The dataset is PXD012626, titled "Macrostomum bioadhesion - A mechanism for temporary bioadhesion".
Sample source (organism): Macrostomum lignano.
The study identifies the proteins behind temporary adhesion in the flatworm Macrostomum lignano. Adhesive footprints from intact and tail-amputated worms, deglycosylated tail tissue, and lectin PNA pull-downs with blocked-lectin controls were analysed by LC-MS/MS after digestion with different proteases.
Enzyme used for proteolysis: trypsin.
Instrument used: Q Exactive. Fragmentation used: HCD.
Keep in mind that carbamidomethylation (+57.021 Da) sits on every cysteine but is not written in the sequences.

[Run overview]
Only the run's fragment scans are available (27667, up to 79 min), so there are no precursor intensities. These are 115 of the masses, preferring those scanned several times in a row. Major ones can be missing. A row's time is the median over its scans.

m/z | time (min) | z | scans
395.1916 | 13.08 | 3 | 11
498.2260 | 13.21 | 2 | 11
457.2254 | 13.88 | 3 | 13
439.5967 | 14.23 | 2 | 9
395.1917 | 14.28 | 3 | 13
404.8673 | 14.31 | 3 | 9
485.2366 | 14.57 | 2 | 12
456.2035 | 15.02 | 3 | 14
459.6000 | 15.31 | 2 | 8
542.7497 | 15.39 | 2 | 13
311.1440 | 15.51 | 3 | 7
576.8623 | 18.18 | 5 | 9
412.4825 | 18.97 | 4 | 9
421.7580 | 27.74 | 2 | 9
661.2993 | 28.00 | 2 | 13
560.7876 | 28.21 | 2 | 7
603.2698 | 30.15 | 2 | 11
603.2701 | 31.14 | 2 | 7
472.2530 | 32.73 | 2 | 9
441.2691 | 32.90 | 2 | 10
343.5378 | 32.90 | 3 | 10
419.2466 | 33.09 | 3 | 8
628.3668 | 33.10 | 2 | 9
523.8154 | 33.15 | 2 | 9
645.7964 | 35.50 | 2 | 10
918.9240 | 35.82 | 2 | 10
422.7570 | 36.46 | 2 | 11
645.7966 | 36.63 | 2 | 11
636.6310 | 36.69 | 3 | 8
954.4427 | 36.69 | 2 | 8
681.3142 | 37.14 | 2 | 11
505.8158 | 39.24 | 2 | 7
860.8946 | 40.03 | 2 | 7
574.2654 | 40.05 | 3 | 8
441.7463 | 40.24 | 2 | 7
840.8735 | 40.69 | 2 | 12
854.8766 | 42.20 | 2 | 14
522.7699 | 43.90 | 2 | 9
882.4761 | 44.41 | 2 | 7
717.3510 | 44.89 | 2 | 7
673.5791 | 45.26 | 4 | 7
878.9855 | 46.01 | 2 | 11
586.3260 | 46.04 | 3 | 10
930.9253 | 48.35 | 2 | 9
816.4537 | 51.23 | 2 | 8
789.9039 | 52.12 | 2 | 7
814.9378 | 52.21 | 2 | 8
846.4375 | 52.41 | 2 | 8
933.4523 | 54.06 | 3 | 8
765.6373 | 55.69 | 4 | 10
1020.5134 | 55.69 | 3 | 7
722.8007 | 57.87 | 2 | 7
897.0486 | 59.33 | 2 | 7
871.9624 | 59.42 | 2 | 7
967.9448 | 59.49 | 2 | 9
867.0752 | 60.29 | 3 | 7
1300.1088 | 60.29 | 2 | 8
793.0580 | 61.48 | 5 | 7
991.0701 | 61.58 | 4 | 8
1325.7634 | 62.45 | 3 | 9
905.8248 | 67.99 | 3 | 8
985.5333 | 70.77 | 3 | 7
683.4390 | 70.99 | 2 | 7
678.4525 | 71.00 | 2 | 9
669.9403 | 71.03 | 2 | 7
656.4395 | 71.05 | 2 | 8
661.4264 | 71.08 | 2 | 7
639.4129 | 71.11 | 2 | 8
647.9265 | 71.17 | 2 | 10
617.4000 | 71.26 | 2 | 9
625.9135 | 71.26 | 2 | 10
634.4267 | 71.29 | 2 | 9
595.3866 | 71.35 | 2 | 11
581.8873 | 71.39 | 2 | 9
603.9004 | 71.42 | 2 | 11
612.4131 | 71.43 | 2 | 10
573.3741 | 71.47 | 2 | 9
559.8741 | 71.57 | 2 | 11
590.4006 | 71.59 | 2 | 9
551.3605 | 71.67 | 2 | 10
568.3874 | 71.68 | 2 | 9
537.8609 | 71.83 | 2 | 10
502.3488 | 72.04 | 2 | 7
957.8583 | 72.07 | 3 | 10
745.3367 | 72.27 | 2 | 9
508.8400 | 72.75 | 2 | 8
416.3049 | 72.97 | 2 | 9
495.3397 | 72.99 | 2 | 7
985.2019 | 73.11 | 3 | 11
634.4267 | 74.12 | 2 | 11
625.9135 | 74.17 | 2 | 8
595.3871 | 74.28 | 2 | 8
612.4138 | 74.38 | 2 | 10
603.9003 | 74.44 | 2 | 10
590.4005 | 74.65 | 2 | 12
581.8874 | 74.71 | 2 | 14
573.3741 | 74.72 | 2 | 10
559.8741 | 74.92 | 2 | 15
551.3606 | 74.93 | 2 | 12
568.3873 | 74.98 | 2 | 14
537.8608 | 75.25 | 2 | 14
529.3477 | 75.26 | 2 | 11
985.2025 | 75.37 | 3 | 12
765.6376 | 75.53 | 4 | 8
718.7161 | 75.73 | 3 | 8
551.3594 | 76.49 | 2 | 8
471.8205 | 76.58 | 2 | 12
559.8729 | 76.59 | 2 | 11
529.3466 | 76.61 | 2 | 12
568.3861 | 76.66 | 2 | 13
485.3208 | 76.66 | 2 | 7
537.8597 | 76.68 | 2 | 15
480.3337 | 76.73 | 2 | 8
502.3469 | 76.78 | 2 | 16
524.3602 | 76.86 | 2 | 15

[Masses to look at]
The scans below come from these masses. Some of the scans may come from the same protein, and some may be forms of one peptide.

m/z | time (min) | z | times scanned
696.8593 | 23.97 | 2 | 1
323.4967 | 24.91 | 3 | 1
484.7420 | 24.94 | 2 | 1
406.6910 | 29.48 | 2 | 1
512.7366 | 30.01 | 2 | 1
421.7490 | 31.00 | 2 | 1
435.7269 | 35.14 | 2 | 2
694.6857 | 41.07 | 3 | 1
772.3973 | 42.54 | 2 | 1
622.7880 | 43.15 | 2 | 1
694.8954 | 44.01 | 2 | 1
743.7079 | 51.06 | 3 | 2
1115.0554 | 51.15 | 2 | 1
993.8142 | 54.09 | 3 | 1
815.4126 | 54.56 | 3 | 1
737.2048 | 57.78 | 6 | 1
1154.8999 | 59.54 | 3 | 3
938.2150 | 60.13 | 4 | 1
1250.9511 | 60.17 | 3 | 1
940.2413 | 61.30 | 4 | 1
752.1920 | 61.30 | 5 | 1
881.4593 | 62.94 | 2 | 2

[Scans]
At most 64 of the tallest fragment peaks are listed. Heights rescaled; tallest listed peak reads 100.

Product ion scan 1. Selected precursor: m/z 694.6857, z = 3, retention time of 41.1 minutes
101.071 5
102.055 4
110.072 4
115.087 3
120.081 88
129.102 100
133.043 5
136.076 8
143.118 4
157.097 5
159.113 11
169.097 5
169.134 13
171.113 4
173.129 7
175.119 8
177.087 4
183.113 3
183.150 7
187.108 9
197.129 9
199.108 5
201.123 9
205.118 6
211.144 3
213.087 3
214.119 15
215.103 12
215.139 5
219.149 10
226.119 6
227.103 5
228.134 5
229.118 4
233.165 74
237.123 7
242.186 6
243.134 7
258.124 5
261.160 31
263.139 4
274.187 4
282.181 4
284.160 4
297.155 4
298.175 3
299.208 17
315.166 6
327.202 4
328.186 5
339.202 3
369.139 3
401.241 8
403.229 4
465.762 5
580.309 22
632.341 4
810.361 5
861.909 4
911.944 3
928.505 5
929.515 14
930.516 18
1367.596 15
Best match: LFVGGLKPETTEDDLREY
Probability correct: 0.70
From: Heterogeneous nuclear ribonucleoprotein A1 (A0A1I8J503), if the peptide is right
Assigned peaks:
120.081  imm(F)
233.165  a2
261.160  b2
580.309  y4
299.208  int GLK
214.119  int VGG
1367.596  y11
136.076  imm(Y)
810.361  y6
228.134  int GGL
102.055  imm(E)
327.202  int VGGL
861.909  y15++

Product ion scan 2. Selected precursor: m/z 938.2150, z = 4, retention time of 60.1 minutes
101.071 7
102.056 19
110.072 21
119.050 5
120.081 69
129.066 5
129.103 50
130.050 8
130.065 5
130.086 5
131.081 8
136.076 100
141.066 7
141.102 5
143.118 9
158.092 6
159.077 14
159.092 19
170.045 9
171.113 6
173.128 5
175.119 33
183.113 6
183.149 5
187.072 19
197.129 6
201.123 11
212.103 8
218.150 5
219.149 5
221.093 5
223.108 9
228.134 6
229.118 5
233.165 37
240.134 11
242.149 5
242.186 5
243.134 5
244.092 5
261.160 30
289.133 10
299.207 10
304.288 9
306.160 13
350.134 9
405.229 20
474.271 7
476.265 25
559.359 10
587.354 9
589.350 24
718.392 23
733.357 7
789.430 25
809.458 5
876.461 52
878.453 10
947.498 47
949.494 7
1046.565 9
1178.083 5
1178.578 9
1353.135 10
Best match: LFVGGLKPETTEDDLREYFGSYGEVASAEIAVMR
Probability correct: 0.90
From: Heterogeneous nuclear ribonucleoprotein A1 (A0A1I8J503)
Assigned peaks:
136.076  imm(Y)
120.081  imm(F)
876.461  y8
947.498  y9
233.165  a2
175.119  y1
261.160  b2
789.430  y7
476.265  y4
589.350  y5
718.392  y6
405.229  y3
187.072  int GE
102.056  imm(E)
159.077  int AS
306.160  y2
201.123  int DL-CO
559.359  a6
289.133  y2-NH3
299.207  int GLK
1178.578  b21++ isotope
587.354  b6
143.118  int GL-CO
350.134  int YGE
1046.565  y10
131.081  int AS-CO
474.271  b5
733.357  y14-NH3++
141.066  int AS-H2O
171.113  int GL
228.134  int GGL
158.092  y1-NH3
243.134  int EI
229.118  int DL
221.093  int YG
1178.083  b21++
242.186  int LK

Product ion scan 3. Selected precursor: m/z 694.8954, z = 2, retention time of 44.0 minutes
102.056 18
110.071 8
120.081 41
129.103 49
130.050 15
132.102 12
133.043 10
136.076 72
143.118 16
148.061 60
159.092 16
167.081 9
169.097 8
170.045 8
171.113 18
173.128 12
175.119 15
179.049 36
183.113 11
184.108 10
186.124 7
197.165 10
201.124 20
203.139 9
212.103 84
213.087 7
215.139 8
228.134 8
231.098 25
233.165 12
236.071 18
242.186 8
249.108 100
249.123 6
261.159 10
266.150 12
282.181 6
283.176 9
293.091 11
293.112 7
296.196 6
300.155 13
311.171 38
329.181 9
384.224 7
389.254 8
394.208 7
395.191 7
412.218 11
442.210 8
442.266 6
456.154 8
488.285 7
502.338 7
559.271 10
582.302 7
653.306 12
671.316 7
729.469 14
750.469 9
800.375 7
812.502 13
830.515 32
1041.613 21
Best match: KLFIGGLTPNVTE
Probability correct: 0.99
From: Heterogeneous nuclear ribonucleoprotein A1 (A0A1I8J503)
Assigned peaks:
249.108  y2
148.061  y1
120.081  imm(F)
311.171  int PNV
830.515  b8
231.098  y2-H2O
1041.613  b10
102.056  imm(E)
130.050  y1-H2O
729.469  b7
812.502  b8-H2O
412.218  int TPNV
559.271  y5
329.181  int GGLT
389.254  b3
242.186  b2
228.134  int IGG
502.338  b4

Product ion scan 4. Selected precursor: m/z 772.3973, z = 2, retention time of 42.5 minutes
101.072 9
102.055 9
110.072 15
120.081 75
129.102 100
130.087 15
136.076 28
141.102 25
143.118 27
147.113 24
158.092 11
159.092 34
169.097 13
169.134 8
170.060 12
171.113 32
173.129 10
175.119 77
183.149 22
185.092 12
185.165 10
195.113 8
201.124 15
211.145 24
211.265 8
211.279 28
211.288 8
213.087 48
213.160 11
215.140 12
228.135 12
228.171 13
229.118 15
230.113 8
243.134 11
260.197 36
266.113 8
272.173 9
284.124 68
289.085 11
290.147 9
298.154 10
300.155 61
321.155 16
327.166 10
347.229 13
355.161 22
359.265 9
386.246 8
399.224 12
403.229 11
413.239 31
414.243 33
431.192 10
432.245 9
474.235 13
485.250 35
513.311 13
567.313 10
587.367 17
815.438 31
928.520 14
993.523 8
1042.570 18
Best match: APDAFNLGQQVIDR
Probability correct: 0.99
From: Transglutaminase-like domain-containing protein (BOX15_Mlig001912g1, A0A267DG49)
Assigned peaks:
175.119  y1
120.081  imm(F)
284.124  b3
815.438  y7
141.102  a2
355.161  b4
1042.570  y9
928.520  y8
169.097  b2
403.229  y3
158.092  y1-NH3
327.166  a4
431.192  int PDAF
101.072  imm(Q)
290.147  y2
266.113  b3-H2O

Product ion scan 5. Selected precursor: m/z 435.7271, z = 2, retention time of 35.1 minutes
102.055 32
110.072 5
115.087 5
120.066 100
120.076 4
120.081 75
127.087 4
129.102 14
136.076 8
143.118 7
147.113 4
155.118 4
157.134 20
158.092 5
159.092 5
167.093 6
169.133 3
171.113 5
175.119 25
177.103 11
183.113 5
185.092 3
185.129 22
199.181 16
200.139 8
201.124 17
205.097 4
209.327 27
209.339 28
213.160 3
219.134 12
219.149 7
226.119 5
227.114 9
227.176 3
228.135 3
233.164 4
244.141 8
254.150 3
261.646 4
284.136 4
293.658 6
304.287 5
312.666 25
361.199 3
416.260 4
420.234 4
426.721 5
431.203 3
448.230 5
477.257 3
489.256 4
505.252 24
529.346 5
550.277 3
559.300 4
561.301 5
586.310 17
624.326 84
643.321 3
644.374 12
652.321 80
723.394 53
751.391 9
Best match: SRGFGFVT
Probability correct: 0.98
From: Heterogeneous nuclear ribonucleoprotein A1 (A0A1I8J503)
Assigned peaks:
120.066  y1
624.326  a6
652.321  b6
120.081  imm(F)
723.394  a7
102.055  y1-H2O
505.252  b5
201.124  y2-H2O
219.134  y2
177.103  int GF-CO
227.114  b2-NH3
751.391  b7
244.141  b2
448.230  b4
426.721  parent-H2O++
420.234  a4
205.097  int GF
284.136  b3-NH3
431.203  b4-NH3
361.199  int RGF
477.257  a5

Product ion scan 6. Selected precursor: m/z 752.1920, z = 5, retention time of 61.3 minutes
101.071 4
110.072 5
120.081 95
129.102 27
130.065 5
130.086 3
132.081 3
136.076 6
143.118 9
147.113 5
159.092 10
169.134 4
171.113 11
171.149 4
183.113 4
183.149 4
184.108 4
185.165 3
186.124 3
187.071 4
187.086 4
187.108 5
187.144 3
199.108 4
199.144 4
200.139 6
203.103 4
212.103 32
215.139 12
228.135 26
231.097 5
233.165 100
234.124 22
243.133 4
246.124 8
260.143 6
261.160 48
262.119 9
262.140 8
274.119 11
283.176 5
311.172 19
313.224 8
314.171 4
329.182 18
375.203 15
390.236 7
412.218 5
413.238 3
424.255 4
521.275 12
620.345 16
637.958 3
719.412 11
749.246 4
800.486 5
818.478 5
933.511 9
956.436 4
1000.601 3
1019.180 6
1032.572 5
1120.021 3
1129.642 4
Best match: LFIGGLTPNVTEDDLKGHFGQWGELVDVVVMKDK
Probability correct: 0.90
From: Heterogeneous nuclear ribonucleoprotein A1 (A0A1I8J503)
Assigned peaks:
233.165  a2
120.081  imm(F)
261.160  b2
212.103  int PN
129.102  y1-H2O
228.135  int IGG
311.172  int PNV
329.182  int GGLT
620.345  y5
375.203  int FIGG
215.139  int LT
521.275  y4
171.113  int IG
719.412  y6
159.092  imm(W)
933.511  y8
143.118  int IG-CO
262.140  y2
390.236  y3
1019.180  y27+++
260.143  int MK
412.218  int TPNV
187.108  y3-NH3++
1032.572  y9
231.097  int TE
147.113  y1
818.478  y7
110.072  imm(H)
203.103  int TE-CO
171.149  int VV-CO
199.108  int TP
199.144  int VV
184.108  int PN-CO
243.133  int EL
314.171  int VDV
101.071  imm(Q)
187.071  int GE
130.086  y1-NH3
186.124  int KG
187.144  int LT-CO
413.238  int VDVV

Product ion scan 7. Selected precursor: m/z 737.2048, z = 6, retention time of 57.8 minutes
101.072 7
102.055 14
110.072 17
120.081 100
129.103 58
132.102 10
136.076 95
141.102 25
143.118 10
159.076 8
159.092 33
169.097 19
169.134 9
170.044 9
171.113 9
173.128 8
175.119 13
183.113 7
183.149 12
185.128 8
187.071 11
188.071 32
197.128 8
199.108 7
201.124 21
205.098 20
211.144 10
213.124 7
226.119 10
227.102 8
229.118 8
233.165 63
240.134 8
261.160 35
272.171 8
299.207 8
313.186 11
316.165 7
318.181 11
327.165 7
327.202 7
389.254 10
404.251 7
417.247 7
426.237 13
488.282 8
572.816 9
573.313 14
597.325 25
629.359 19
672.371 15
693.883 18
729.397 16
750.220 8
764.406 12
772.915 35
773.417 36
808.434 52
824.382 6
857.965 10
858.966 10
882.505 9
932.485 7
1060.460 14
Best match: LFVGGLKPETTEDDLREYFGSYGEVASAEIAVMRETGKPR
Probability correct: 0.90
From: Heterogeneous nuclear ribonucleoprotein A1 (A0A1I8J503)
Assigned peaks:
120.081  imm(F)
136.076  imm(Y)
233.165  a2
808.434  y15++
773.417  y14++ isotope
261.160  b2
772.915  y14++
201.124  int DL-CO
205.098  int FG
629.359  y11++
693.883  y12++
729.397  y13++
102.055  imm(E)
175.119  y1
764.406  y14-NH3++
187.071  int GE
143.118  int GL-CO
857.965  y16++
389.254  a4
572.816  y10++
171.113  int GL
272.171  y2
299.207  int GLK
185.128  int IA
229.118  int DL
227.102  int PE
159.076  int AS
199.108  int PE-CO
417.247  b4
327.202  int VGGL

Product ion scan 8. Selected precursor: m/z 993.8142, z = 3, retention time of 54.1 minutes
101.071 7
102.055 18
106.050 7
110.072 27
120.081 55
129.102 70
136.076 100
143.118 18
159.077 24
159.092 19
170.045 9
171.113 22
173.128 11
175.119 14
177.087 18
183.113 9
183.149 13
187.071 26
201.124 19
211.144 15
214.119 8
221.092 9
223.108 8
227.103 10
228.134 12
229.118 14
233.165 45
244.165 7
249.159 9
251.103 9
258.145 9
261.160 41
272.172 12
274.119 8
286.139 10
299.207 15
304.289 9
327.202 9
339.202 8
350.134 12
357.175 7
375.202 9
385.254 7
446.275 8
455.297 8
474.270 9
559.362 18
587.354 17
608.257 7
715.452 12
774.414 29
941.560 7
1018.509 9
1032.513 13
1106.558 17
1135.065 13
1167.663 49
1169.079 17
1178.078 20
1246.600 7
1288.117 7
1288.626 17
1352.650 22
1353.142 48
Relative to scan 2, this peptide measures about 770.41 Da lighter. Shared peaks include that scan's b2, b5, b6 and b21++. Moved by the same mass: scan 2's y8 to 106.050 (y1 here), y9 to 177.087 (y2 here).
Best match: LFVGGLKPETTEDDLREYFGSYGEVAS
Probability correct: 0.90
From: Heterogeneous nuclear ribonucleoprotein A1 (A0A1I8J503)
Assigned peaks:
136.076  imm(Y)
120.081  imm(F)
1353.142  b24++ isotope
233.165  a2
261.160  b2
159.077  y2-H2O
1352.650  b24++
1178.078  b21++
559.362  a6
177.087  y2
102.055  imm(E)
587.354  b6
1288.626  b23++ isotope
1169.079  b21-H2O++
299.207  int GLK
1032.513  b18++
715.452  b7
350.134  int YGE
228.134  int GGL
286.139  int GEV
327.202  int VGGL
474.270  b5
258.145  y3-H2O
446.275  a5
214.119  int VGG
106.050  y1
941.560  b9
1288.117  b23++
357.175  int GEVA

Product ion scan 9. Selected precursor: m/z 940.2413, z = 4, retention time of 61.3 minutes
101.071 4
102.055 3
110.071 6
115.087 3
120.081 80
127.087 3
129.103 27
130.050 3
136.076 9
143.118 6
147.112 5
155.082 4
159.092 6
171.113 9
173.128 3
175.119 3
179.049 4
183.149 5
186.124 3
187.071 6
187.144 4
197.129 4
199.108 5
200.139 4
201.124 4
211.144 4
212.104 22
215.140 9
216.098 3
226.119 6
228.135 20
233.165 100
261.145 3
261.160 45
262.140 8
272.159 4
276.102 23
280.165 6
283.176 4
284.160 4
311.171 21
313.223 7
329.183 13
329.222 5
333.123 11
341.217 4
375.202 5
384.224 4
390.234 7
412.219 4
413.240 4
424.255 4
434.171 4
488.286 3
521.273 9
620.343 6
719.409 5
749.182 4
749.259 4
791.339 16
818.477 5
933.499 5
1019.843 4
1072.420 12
Best match: LFIGGLTPNVTEDDLKGHFGQWGELVDVVVMKDK picked at isotope +1
Probability correct: 0.90
From: Heterogeneous nuclear ribonucleoprotein A1 (A0A1I8J503)
Assigned peaks:
233.165  a2
120.081  imm(F)
261.160  b2
129.103  y1-H2O
212.104  int PN
311.171  int PNV
228.135  int IGG
329.183  int GGLT
521.273  y4
171.113  int IG
215.140  int LT
262.140  y2
390.234  y3
143.118  int IG-CO
110.071  imm(H)
620.343  y5
187.071  int GE
159.092  imm(W)
199.108  int TP
818.477  y7
719.409  y6
147.112  y1
375.202  int FIGG
933.499  y8
187.144  int LT-CO
341.217  int IGGL
272.159  int GLT
412.219  int TPNV
413.240  int VDVV
101.071  imm(Q)
201.124  int VT
197.129  int LT-H2O
173.128  int VT-CO
186.124  int KG
102.055  imm(E)
488.286  b5

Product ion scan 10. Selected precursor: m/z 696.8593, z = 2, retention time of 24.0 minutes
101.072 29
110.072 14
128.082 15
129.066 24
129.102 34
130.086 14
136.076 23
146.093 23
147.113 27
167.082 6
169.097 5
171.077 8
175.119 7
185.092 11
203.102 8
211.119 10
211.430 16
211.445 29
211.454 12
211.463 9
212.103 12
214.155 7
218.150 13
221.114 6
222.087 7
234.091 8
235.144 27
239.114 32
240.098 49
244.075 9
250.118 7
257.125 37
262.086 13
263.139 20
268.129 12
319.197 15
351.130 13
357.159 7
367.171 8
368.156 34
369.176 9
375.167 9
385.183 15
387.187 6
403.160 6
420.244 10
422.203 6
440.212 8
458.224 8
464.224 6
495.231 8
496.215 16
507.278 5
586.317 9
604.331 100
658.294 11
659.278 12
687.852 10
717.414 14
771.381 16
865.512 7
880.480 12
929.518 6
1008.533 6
Best match: QQQQYIPSTTAK
Probability correct: 0.99
From: Transglutaminase-like domain-containing protein (BOX15_Mlig001912g1, A0A267DG49)
Assigned peaks:
604.331  y6
240.098  b2-NH3
257.125  b2
129.102  y1-H2O
368.156  b3-NH3
239.114  b2-H2O
101.072  a1
147.113  y1
136.076  imm(Y)
496.215  b4-NH3
771.381  b6-H2O
319.197  y3
385.183  b3
130.086  y1-NH3
717.414  y7
218.150  y2
880.480  y8
659.278  b5-NH3
658.294  b5-H2O
185.092  int PS
420.244  y4
687.852  parent-H2O++
586.317  y6-H2O
203.102  int TT
458.224  int PSTTA
367.171  b3-H2O
495.231  b4-H2O
167.082  int PS-H2O
1008.533  y9
387.187  int PSTT
507.278  y5

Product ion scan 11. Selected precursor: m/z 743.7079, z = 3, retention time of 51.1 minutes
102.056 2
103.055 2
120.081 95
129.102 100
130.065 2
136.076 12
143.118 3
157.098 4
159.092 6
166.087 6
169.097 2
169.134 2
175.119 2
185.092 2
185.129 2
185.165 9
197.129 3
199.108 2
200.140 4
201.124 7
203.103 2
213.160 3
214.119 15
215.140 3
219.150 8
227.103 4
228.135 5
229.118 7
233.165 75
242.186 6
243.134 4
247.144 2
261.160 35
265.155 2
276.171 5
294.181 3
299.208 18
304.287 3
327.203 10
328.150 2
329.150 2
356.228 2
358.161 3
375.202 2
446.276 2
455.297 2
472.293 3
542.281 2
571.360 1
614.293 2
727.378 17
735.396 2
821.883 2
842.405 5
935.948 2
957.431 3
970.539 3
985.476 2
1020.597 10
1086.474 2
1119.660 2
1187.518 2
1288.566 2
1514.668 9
Best match: LFVGGLKPETTEDDLREYF
Probability correct: 0.99
From: Heterogeneous nuclear ribonucleoprotein A1 (A0A1I8J503)
Assigned peaks:
129.102  int VG-CO
120.081  imm(F)
233.165  a2
261.160  b2
299.208  int GLK
727.378  y5
214.119  int VGG
136.076  imm(Y)
327.203  int VGGL
1514.668  y12
219.150  int FV-CO
201.124  int DL-CO
229.118  int DL
242.186  int LK
166.087  y1
842.405  y6
228.135  int GGL
157.098  int VG
227.103  int PE
957.431  y7
102.056  imm(E)
1187.518  y9
199.108  int PE-CO
821.883  y13++
1288.566  y10
329.150  y2
356.228  int GGLK
328.150  int PET
247.144  int FV
185.092  int TT-H2O
614.293  y4
1086.474  y8
203.103  int TT

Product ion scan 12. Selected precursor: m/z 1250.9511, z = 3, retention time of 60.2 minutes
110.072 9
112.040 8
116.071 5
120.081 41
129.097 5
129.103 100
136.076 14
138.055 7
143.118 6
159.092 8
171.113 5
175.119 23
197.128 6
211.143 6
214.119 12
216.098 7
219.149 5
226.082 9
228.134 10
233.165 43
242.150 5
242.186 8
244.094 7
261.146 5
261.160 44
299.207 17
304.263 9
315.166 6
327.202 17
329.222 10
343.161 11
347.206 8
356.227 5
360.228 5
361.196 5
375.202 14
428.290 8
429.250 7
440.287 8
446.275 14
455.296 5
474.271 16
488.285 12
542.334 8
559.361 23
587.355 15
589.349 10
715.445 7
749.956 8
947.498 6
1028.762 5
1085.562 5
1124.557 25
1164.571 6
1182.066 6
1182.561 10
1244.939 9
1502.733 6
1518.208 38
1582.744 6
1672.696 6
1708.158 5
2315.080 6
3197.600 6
Best match: LFVGGLKPETTEDDLREYFGSYGEVASAEIAVMR picked at isotope +1
Probability correct: 0.90
From: Heterogeneous nuclear ribonucleoprotein A1 (A0A1I8J503)
Assigned peaks:
261.160  b2
233.165  a2
120.081  imm(F)
1518.208  y27++
1124.557  y20++
175.119  y1
559.361  a6
327.202  int VGGL
299.207  int GLK
474.271  b5
587.355  b6
446.275  a5
136.076  imm(Y)
214.119  int VGG
228.134  int GGL
589.349  y5
1182.561  y21++ isotope
1244.939  parent-NH3+++
715.445  b7
1182.066  y21++
947.498  y9
1502.733  b14
356.227  int GGLK
360.228  b3

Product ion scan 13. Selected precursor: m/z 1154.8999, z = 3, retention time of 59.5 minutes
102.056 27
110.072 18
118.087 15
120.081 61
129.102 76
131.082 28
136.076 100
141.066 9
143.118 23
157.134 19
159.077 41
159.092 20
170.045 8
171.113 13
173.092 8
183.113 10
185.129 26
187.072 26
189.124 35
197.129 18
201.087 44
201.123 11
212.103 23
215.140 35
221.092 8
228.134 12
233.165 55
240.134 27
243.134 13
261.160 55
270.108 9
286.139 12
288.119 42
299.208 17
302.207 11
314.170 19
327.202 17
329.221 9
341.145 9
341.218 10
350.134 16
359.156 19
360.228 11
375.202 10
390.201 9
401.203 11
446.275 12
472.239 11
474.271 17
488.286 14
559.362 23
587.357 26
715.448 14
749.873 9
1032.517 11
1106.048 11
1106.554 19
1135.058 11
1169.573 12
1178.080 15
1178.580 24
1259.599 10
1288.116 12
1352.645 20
Against scan 2, the neutral mass is about 287.15 Da lighter. Shared peaks include scan 2's b2, b5, b6 and b21++.
Best match: LFVGGLKPETTEDDLREYFGSYGEVASAEIAV
Probability correct: 0.90
From: Heterogeneous nuclear ribonucleoprotein A1 (A0A1I8J503)
Assigned peaks:
136.076  imm(Y)
120.081  imm(F)
261.160  b2
233.165  a2
288.119  int SAE
189.124  y2
102.056  imm(E)
587.357  b6
1178.580  b21++ isotope
559.362  a6
1352.645  b24++
359.156  int ASAE
1106.554  b19++ isotope
314.170  int AEI
474.271  b5
299.208  int GLK
327.202  int VGGL
350.134  int YGE
118.087  y1
1178.080  b21++
715.448  b7
171.113  y2-H2O
446.275  a5
1169.573  b21-NH3++
1288.116  b23++
286.139  int GEV
228.134  int GGL
401.203  int SAEI
1106.048  b19++
1032.517  b18++
302.207  y3
360.228  b3
1259.599  b22++
270.108  int SAE-H2O

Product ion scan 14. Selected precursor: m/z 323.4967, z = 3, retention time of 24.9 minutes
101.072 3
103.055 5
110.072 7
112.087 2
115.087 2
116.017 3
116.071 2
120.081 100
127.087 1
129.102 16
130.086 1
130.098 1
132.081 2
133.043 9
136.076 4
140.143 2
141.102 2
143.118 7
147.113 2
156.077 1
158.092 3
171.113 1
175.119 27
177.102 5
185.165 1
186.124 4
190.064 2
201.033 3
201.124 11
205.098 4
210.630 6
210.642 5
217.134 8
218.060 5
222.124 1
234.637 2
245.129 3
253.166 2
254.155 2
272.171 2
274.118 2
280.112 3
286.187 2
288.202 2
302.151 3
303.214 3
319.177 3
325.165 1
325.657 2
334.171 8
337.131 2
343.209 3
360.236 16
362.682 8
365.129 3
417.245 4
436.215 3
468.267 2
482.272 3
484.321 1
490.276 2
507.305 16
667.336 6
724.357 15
Best match: PFGCFGKR
Probability correct: 0.99
From: DUF2040 domain-containing protein (A0A1I8HPP6)
Assigned peaks:
120.081  imm(F)
175.119  y1
507.305  y4
360.236  y3
724.357  y6
133.043  imm(C(cam))
217.134  a2
362.682  y6++
334.171  y5++
667.336  y5
177.102  int FG-CO
218.060  int GC
205.098  int FG
186.124  int GK
365.129  int FGC
436.215  y7++
158.092  y1-NH3
343.209  y3-NH3
303.214  y2
245.129  b2
302.151  b3
325.657  y5-NH3++
112.087  imm(R-NH3)
190.064  int GC-CO
286.187  y2-NH3
490.276  y4-NH3
254.155  y4++

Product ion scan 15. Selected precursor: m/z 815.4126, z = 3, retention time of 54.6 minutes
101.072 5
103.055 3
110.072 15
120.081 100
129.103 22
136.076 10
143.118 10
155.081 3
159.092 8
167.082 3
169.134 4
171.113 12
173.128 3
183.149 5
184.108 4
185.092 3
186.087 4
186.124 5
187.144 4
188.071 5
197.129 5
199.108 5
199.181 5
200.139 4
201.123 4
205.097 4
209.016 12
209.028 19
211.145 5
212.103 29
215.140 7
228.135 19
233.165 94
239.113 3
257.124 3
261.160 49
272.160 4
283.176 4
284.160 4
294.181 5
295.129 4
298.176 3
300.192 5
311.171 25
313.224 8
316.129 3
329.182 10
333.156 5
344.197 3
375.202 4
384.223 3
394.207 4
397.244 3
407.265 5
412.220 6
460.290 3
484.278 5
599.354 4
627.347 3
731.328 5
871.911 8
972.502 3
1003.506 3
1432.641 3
Best match: LFIGGLTPNVTEDDLKGHFGQW
Probability correct: 0.90
From: Heterogeneous nuclear ribonucleoprotein A1 (A0A1I8J503)
Assigned peaks:
120.081  imm(F)
233.165  a2
261.160  b2
212.103  int PN
311.171  int PNV
228.135  int IGG
110.072  imm(H)
171.113  int IG
143.118  int IG-CO
329.182  int GGLT
871.911  y15++
159.092  imm(W)
215.140  int LT
412.220  int TPNV
333.156  y2
731.328  y6
197.129  int LT-H2O
101.072  imm(Q)
199.108  int TP
186.124  int KG
205.097  y1
272.160  int GLT
375.202  int FIGG
201.123  int VT
186.087  int GQ
187.144  int LT-CO
184.108  int PN-CO
1432.641  y12
972.502  y8
316.129  y2-NH3
173.128  int VT-CO

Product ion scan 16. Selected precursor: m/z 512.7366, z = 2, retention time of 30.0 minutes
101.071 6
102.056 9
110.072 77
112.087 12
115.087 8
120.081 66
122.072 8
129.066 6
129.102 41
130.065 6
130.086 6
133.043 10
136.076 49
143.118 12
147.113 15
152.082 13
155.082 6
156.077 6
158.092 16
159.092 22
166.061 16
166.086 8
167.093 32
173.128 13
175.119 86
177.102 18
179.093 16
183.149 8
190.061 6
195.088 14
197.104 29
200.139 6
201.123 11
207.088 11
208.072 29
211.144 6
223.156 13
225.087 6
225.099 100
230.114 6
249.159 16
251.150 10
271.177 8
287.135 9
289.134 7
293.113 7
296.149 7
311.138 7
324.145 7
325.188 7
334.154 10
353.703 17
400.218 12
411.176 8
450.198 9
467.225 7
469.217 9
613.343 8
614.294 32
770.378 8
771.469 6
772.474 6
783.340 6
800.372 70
Best match: SHWFYER
Probability correct: 0.99
From: DUF2040 domain-containing protein (A0A1I8HPP6)
Assigned peaks:
225.099  b2
175.119  y1
110.072  imm(H)
800.372  y5
120.081  imm(F)
136.076  imm(Y)
614.294  y4
197.104  a2
159.092  imm(W)
158.092  y1-NH3
112.087  imm(R-NH3)
207.088  b2-H2O
334.154  int WF
469.217  y6++
287.135  y2-NH3
102.056  imm(E)
450.198  y3-NH3
411.176  b3
293.113  int YE
467.225  y3
324.145  int HW
296.149  int HW-CO
311.138  int FY
783.340  y5-NH3

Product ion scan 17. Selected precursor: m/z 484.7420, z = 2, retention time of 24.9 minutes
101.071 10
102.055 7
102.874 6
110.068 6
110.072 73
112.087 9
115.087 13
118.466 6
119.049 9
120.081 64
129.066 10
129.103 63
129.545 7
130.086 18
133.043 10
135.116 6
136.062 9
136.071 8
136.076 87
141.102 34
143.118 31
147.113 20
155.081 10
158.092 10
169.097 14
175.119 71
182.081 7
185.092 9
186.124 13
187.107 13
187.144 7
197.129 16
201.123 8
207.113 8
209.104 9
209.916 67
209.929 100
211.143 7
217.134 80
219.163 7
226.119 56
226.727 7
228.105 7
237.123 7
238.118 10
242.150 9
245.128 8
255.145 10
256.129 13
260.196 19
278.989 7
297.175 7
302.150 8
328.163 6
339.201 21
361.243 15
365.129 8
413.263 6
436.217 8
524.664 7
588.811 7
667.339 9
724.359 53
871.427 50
Same neutral mass as scan 14, in a different charge state and at about the same time. The peaks in common include that scan's b2, b3, y1, y5, y6 and y7++.
Best match: PFGCFGKR
Probability correct: 0.85
From: DUF2040 domain-containing protein (A0A1I8HPP6)
Assigned peaks:
217.134  a2
175.119  y1
120.081  imm(F)
724.359  y6
871.427  y7
133.043  imm(C(cam))
158.092  y1-NH3
667.339  y5
112.087  imm(R-NH3)
436.217  y7++
245.128  b2
302.150  b3
365.129  int FGC

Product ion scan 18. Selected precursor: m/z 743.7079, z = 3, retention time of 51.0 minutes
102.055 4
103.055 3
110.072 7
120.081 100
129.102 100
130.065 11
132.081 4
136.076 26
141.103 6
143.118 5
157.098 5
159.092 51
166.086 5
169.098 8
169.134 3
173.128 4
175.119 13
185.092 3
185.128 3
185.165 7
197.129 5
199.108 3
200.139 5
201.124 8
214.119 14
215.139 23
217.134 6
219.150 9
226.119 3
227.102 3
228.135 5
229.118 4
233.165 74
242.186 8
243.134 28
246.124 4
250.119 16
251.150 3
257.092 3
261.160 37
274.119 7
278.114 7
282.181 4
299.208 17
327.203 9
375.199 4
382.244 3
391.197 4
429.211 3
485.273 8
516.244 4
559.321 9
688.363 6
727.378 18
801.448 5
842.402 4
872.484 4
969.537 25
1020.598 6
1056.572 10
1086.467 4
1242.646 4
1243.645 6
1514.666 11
Same precursor as scan 11 and at about the same time. The peaks in common include that scan's b2, y1, y5, y6, y8 and y12.
Best match: LFVGGLKPETTEDDLREYF
Probability correct: 0.75
From: Heterogeneous nuclear ribonucleoprotein A1 (A0A1I8J503), if the peptide is right
Assigned peaks:
120.081  imm(F)
233.165  a2
261.160  b2
136.076  imm(Y)
727.378  y5
299.208  int GLK
214.119  int VGG
1514.666  y12
327.203  int VGGL
166.086  y1
228.135  int GGL
102.055  imm(E)
842.402  y6
1086.467  y8

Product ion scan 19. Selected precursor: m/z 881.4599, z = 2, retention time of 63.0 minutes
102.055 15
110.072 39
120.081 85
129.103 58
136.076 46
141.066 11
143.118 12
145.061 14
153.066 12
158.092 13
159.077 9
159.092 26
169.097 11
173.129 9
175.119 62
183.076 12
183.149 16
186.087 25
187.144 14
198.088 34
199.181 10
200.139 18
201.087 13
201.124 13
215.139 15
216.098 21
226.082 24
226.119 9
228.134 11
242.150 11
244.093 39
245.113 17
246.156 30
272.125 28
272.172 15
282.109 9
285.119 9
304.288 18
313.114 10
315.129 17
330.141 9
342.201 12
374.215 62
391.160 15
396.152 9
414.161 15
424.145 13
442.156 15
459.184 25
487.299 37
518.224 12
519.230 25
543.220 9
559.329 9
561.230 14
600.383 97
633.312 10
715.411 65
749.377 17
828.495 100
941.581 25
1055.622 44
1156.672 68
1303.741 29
Best match: GSANEFTNILDLIQAR
Probability correct: 0.99
From: Tetraspanin (BOX15_Mlig019757g1, A0A267GPF0)
Assigned peaks:
828.495  y7
600.383  y5
120.081  imm(F)
1156.672  y10
715.411  y6
175.119  y1
374.215  y3
1055.622  y9
244.093  int NE
487.299  y4
198.088  b3-H2O
246.156  y2
1303.741  y11
186.087  int AN
941.581  y8
459.184  b5
226.082  int NE-H2O
216.098  b3
200.139  int NI-CO
315.129  int ANE
442.156  b5-NH3
102.055  imm(E)
391.160  int NEF
145.061  b2
158.092  y1-NH3
342.201  int ILD
228.134  int NI
242.150  int IQ
141.066  int SA-H2O
313.114  b4-NH3
330.141  b4
159.077  int SA

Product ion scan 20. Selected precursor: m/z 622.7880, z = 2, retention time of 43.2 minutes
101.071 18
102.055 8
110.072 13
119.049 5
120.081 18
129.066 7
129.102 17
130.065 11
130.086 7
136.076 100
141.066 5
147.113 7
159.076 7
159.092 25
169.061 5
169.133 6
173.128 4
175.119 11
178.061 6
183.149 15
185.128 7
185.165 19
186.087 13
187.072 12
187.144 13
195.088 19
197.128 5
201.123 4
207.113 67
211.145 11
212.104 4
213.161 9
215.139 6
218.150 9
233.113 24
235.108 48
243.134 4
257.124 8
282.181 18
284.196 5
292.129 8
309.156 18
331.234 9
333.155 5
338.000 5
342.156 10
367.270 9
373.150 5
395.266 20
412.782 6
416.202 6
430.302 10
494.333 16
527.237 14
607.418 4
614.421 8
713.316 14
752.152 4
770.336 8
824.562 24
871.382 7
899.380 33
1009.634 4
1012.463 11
Best match: GHFGQWGELVD
Probability correct: 0.99
From: Heterogeneous nuclear ribonucleoprotein A1 (A0A1I8J503)
Assigned peaks:
899.380  b8
159.092  imm(W)
233.113  y2
195.088  b2
120.081  imm(F)
101.071  imm(Q)
713.316  b6
527.237  b5
110.072  imm(H)
1012.463  b9
342.156  b3
770.336  b7
102.055  imm(E)
871.382  a8
333.155  int FGQ
373.150  int WGE

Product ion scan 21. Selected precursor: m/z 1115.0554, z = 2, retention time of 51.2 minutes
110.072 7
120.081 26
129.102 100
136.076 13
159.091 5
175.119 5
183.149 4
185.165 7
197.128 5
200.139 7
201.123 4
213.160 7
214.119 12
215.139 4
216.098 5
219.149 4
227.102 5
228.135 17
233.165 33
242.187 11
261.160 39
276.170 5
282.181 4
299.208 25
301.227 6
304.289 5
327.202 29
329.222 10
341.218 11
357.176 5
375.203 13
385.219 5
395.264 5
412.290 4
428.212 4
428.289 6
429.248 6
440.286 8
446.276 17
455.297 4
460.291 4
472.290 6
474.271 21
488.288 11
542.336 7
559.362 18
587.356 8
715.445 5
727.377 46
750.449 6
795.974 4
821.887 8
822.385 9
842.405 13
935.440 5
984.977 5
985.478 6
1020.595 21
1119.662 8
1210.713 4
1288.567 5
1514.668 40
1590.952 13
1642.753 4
The same neutral mass as scan 11, at another charge and at about the same time. The peaks in common include that scan's b2, y5, y6, y10, y12 and y13++.
Best match: LFVGGLKPETTEDDLREYF
Probability correct: 0.90
From: Heterogeneous nuclear ribonucleoprotein A1 (A0A1I8J503)
Assigned peaks:
727.377  y5
1514.668  y12
261.160  b2
233.165  a2
327.202  int VGGL
120.081  imm(F)
299.208  int GLK
474.271  b5
559.362  a6
446.276  a5
228.135  int GGL
136.076  imm(Y)
842.405  y6
214.119  int VGG
822.385  y13++ isotope
587.356  b6
821.887  y13++
985.478  y17++ isotope
1288.567  y10
715.445  b7
385.219  int DLR
984.977  y17++
935.440  y16++
1642.753  y13

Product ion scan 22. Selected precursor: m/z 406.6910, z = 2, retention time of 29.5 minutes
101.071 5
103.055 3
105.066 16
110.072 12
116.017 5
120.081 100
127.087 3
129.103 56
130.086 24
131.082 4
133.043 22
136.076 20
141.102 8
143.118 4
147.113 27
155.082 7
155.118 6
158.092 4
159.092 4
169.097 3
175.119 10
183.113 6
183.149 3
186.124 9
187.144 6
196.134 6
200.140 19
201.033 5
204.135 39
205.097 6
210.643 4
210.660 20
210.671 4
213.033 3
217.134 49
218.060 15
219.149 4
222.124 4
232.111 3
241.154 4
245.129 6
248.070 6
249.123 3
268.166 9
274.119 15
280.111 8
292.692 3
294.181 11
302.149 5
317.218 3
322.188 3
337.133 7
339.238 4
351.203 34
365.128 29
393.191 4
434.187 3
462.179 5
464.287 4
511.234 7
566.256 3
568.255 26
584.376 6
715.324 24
Relative to scan 14, this peptide measures about 156.10 Da lighter. Shared peaks include that scan's b2 and b3. Moved by the same mass: that scan's y2 to 147.113 (y1 here), y3 to 204.135 (y2 here), y4 to 351.203 (y3 here), y5 to 511.234 (y4 here), y6 to 568.255 (y5 here).
Best match: PFGCFGK
Probability correct: 0.99
From: DUF2040 domain-containing protein (A0A1I8HPP6)
Assigned peaks:
120.081  imm(F)
129.103  y1-H2O
217.134  a2
204.135  y2
351.203  y3
365.128  int FGC
147.113  y1
568.255  y5
715.324  y6
130.086  y1-NH3
133.043  imm(C(cam))
218.060  int GC
186.124  y2-H2O
511.234  y4
245.129  b2
205.097  int FG
302.149  b3
462.179  b4
434.187  a4

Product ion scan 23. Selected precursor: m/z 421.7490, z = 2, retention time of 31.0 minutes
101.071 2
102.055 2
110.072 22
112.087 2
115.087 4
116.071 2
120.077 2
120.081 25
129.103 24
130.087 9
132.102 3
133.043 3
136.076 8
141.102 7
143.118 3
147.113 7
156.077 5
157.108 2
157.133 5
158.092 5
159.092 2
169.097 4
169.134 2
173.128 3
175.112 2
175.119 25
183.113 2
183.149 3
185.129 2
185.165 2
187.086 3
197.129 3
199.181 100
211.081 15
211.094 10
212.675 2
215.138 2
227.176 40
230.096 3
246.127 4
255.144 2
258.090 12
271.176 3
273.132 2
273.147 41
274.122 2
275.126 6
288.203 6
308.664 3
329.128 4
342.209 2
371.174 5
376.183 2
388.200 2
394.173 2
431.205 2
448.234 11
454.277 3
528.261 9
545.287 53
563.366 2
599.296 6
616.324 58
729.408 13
Best match: LLAPCLR
Probability correct: 0.99
From: Lysine--tRNA ligase (BOX15_Mlig028107g1, A0A267ESI1)
Assigned peaks:
199.181  a2
616.324  y5
545.287  y4
273.147  y4++
227.176  b2
175.119  y1
729.408  y6
258.090  int PC
448.234  y3
528.261  y4-NH3
141.102  int AP-CO
288.203  y2
599.296  y5-NH3
157.133  int LA-CO
371.174  int PCL
158.092  y1-NH3
246.127  int CL-CO
329.128  int APC
169.097  int AP
230.096  int PC-CO
308.664  y5++
271.176  y2-NH3
133.043  imm(C(cam))
431.205  y3-NH3
112.087  imm(R-NH3)
274.122  int CL
157.108  y1-H2O
185.129  int LA

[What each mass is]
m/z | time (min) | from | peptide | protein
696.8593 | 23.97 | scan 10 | QQQQYIPSTTAK | Transglutaminase-like domain-containing protein (A0A267DG49)
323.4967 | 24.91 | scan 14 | PFGCFGKR | DUF2040 domain-containing protein (A0A1I8HPP6)
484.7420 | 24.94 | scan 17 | PFGCFGKR | DUF2040 domain-containing protein (A0A1I8HPP6)
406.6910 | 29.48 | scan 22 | PFGCFGK | DUF2040 domain-containing protein (A0A1I8HPP6)
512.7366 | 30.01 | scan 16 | SHWFYER | DUF2040 domain-containing protein (A0A1I8HPP6)
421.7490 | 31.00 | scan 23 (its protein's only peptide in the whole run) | LLAPCLR | Lysine--tRNA ligase (A0A267ESI1) (rests on one peptide)
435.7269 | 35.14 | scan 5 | SRGFGFVT | Heterogeneous nuclear ribonucleoprotein A1 (A0A1I8J503)
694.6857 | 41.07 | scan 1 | LFVGGLKPETTEDDLREY (uncertain) | Heterogeneous nuclear ribonucleoprotein A1 (A0A1I8J503), if the peptide is right
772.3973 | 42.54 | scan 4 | APDAFNLGQQVIDR | Transglutaminase-like domain-containing protein (A0A267DG49)
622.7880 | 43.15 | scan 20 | GHFGQWGELVD | Heterogeneous nuclear ribonucleoprotein A1 (A0A1I8J503)
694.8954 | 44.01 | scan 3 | KLFIGGLTPNVTE | Heterogeneous nuclear ribonucleoprotein A1 (A0A1I8J503)
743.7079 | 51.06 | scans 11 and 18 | LFVGGLKPETTEDDLREYF | Heterogeneous nuclear ribonucleoprotein A1 (A0A1I8J503)
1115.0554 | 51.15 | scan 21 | LFVGGLKPETTEDDLREYF | Heterogeneous nuclear ribonucleoprotein A1 (A0A1I8J503)
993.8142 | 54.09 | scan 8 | LFVGGLKPETTEDDLREYFGSYGEVAS | Heterogeneous nuclear ribonucleoprotein A1 (A0A1I8J503)
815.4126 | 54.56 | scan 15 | LFIGGLTPNVTEDDLKGHFGQW | Heterogeneous nuclear ribonucleoprotein A1 (A0A1I8J503)
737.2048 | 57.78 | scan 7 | LFVGGLKPETTEDDLREYFGSYGEVASAEIAVMRETGKPR | Heterogeneous nuclear ribonucleoprotein A1 (A0A1I8J503)
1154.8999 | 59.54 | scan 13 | LFVGGLKPETTEDDLREYFGSYGEVASAEIAV | Heterogeneous nuclear ribonucleoprotein A1 (A0A1I8J503)
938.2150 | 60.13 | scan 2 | LFVGGLKPETTEDDLREYFGSYGEVASAEIAVMR | Heterogeneous nuclear ribonucleoprotein A1 (A0A1I8J503)
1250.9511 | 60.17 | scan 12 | LFVGGLKPETTEDDLREYFGSYGEVASAEIAVMR picked at isotope +1 | Heterogeneous nuclear ribonucleoprotein A1 (A0A1I8J503)
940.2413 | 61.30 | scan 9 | LFIGGLTPNVTEDDLKGHFGQWGELVDVVVMKDK picked at isotope +1 | Heterogeneous nuclear ribonucleoprotein A1 (A0A1I8J503)
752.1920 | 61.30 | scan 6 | LFIGGLTPNVTEDDLKGHFGQWGELVDVVVMKDK | Heterogeneous nuclear ribonucleoprotein A1 (A0A1I8J503)
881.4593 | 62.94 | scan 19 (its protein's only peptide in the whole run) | GSANEFTNILDLIQAR | Tetraspanin (A0A267GPF0) (rests on one peptide)

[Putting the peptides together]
- Scans 2, 3, 5, 6, 7, 8, 9, 11, 12, 13, 15, 20 and 21: 10 peptides of Heterogeneous nuclear ribonucleoprotein A1 (A0A1I8J503). These scans cover residues 18-52, 57-64 and 110-149 of its 900 residues. Scans 1 and 18 may belong here too.
- Scans 4 and 10: 2 peptides of Transglutaminase-like domain-containing protein (BOX15_Mlig001912g1, A0A267DG49). These scans cover residues 13-26 and 540-551 of its 1692 residues.
- Scans 14, 16, 17 and 22: 3 peptides of DUF2040 domain-containing protein (A0A1I8HPP6). These scans cover residues 76-83 and 234-240 of its 487 residues.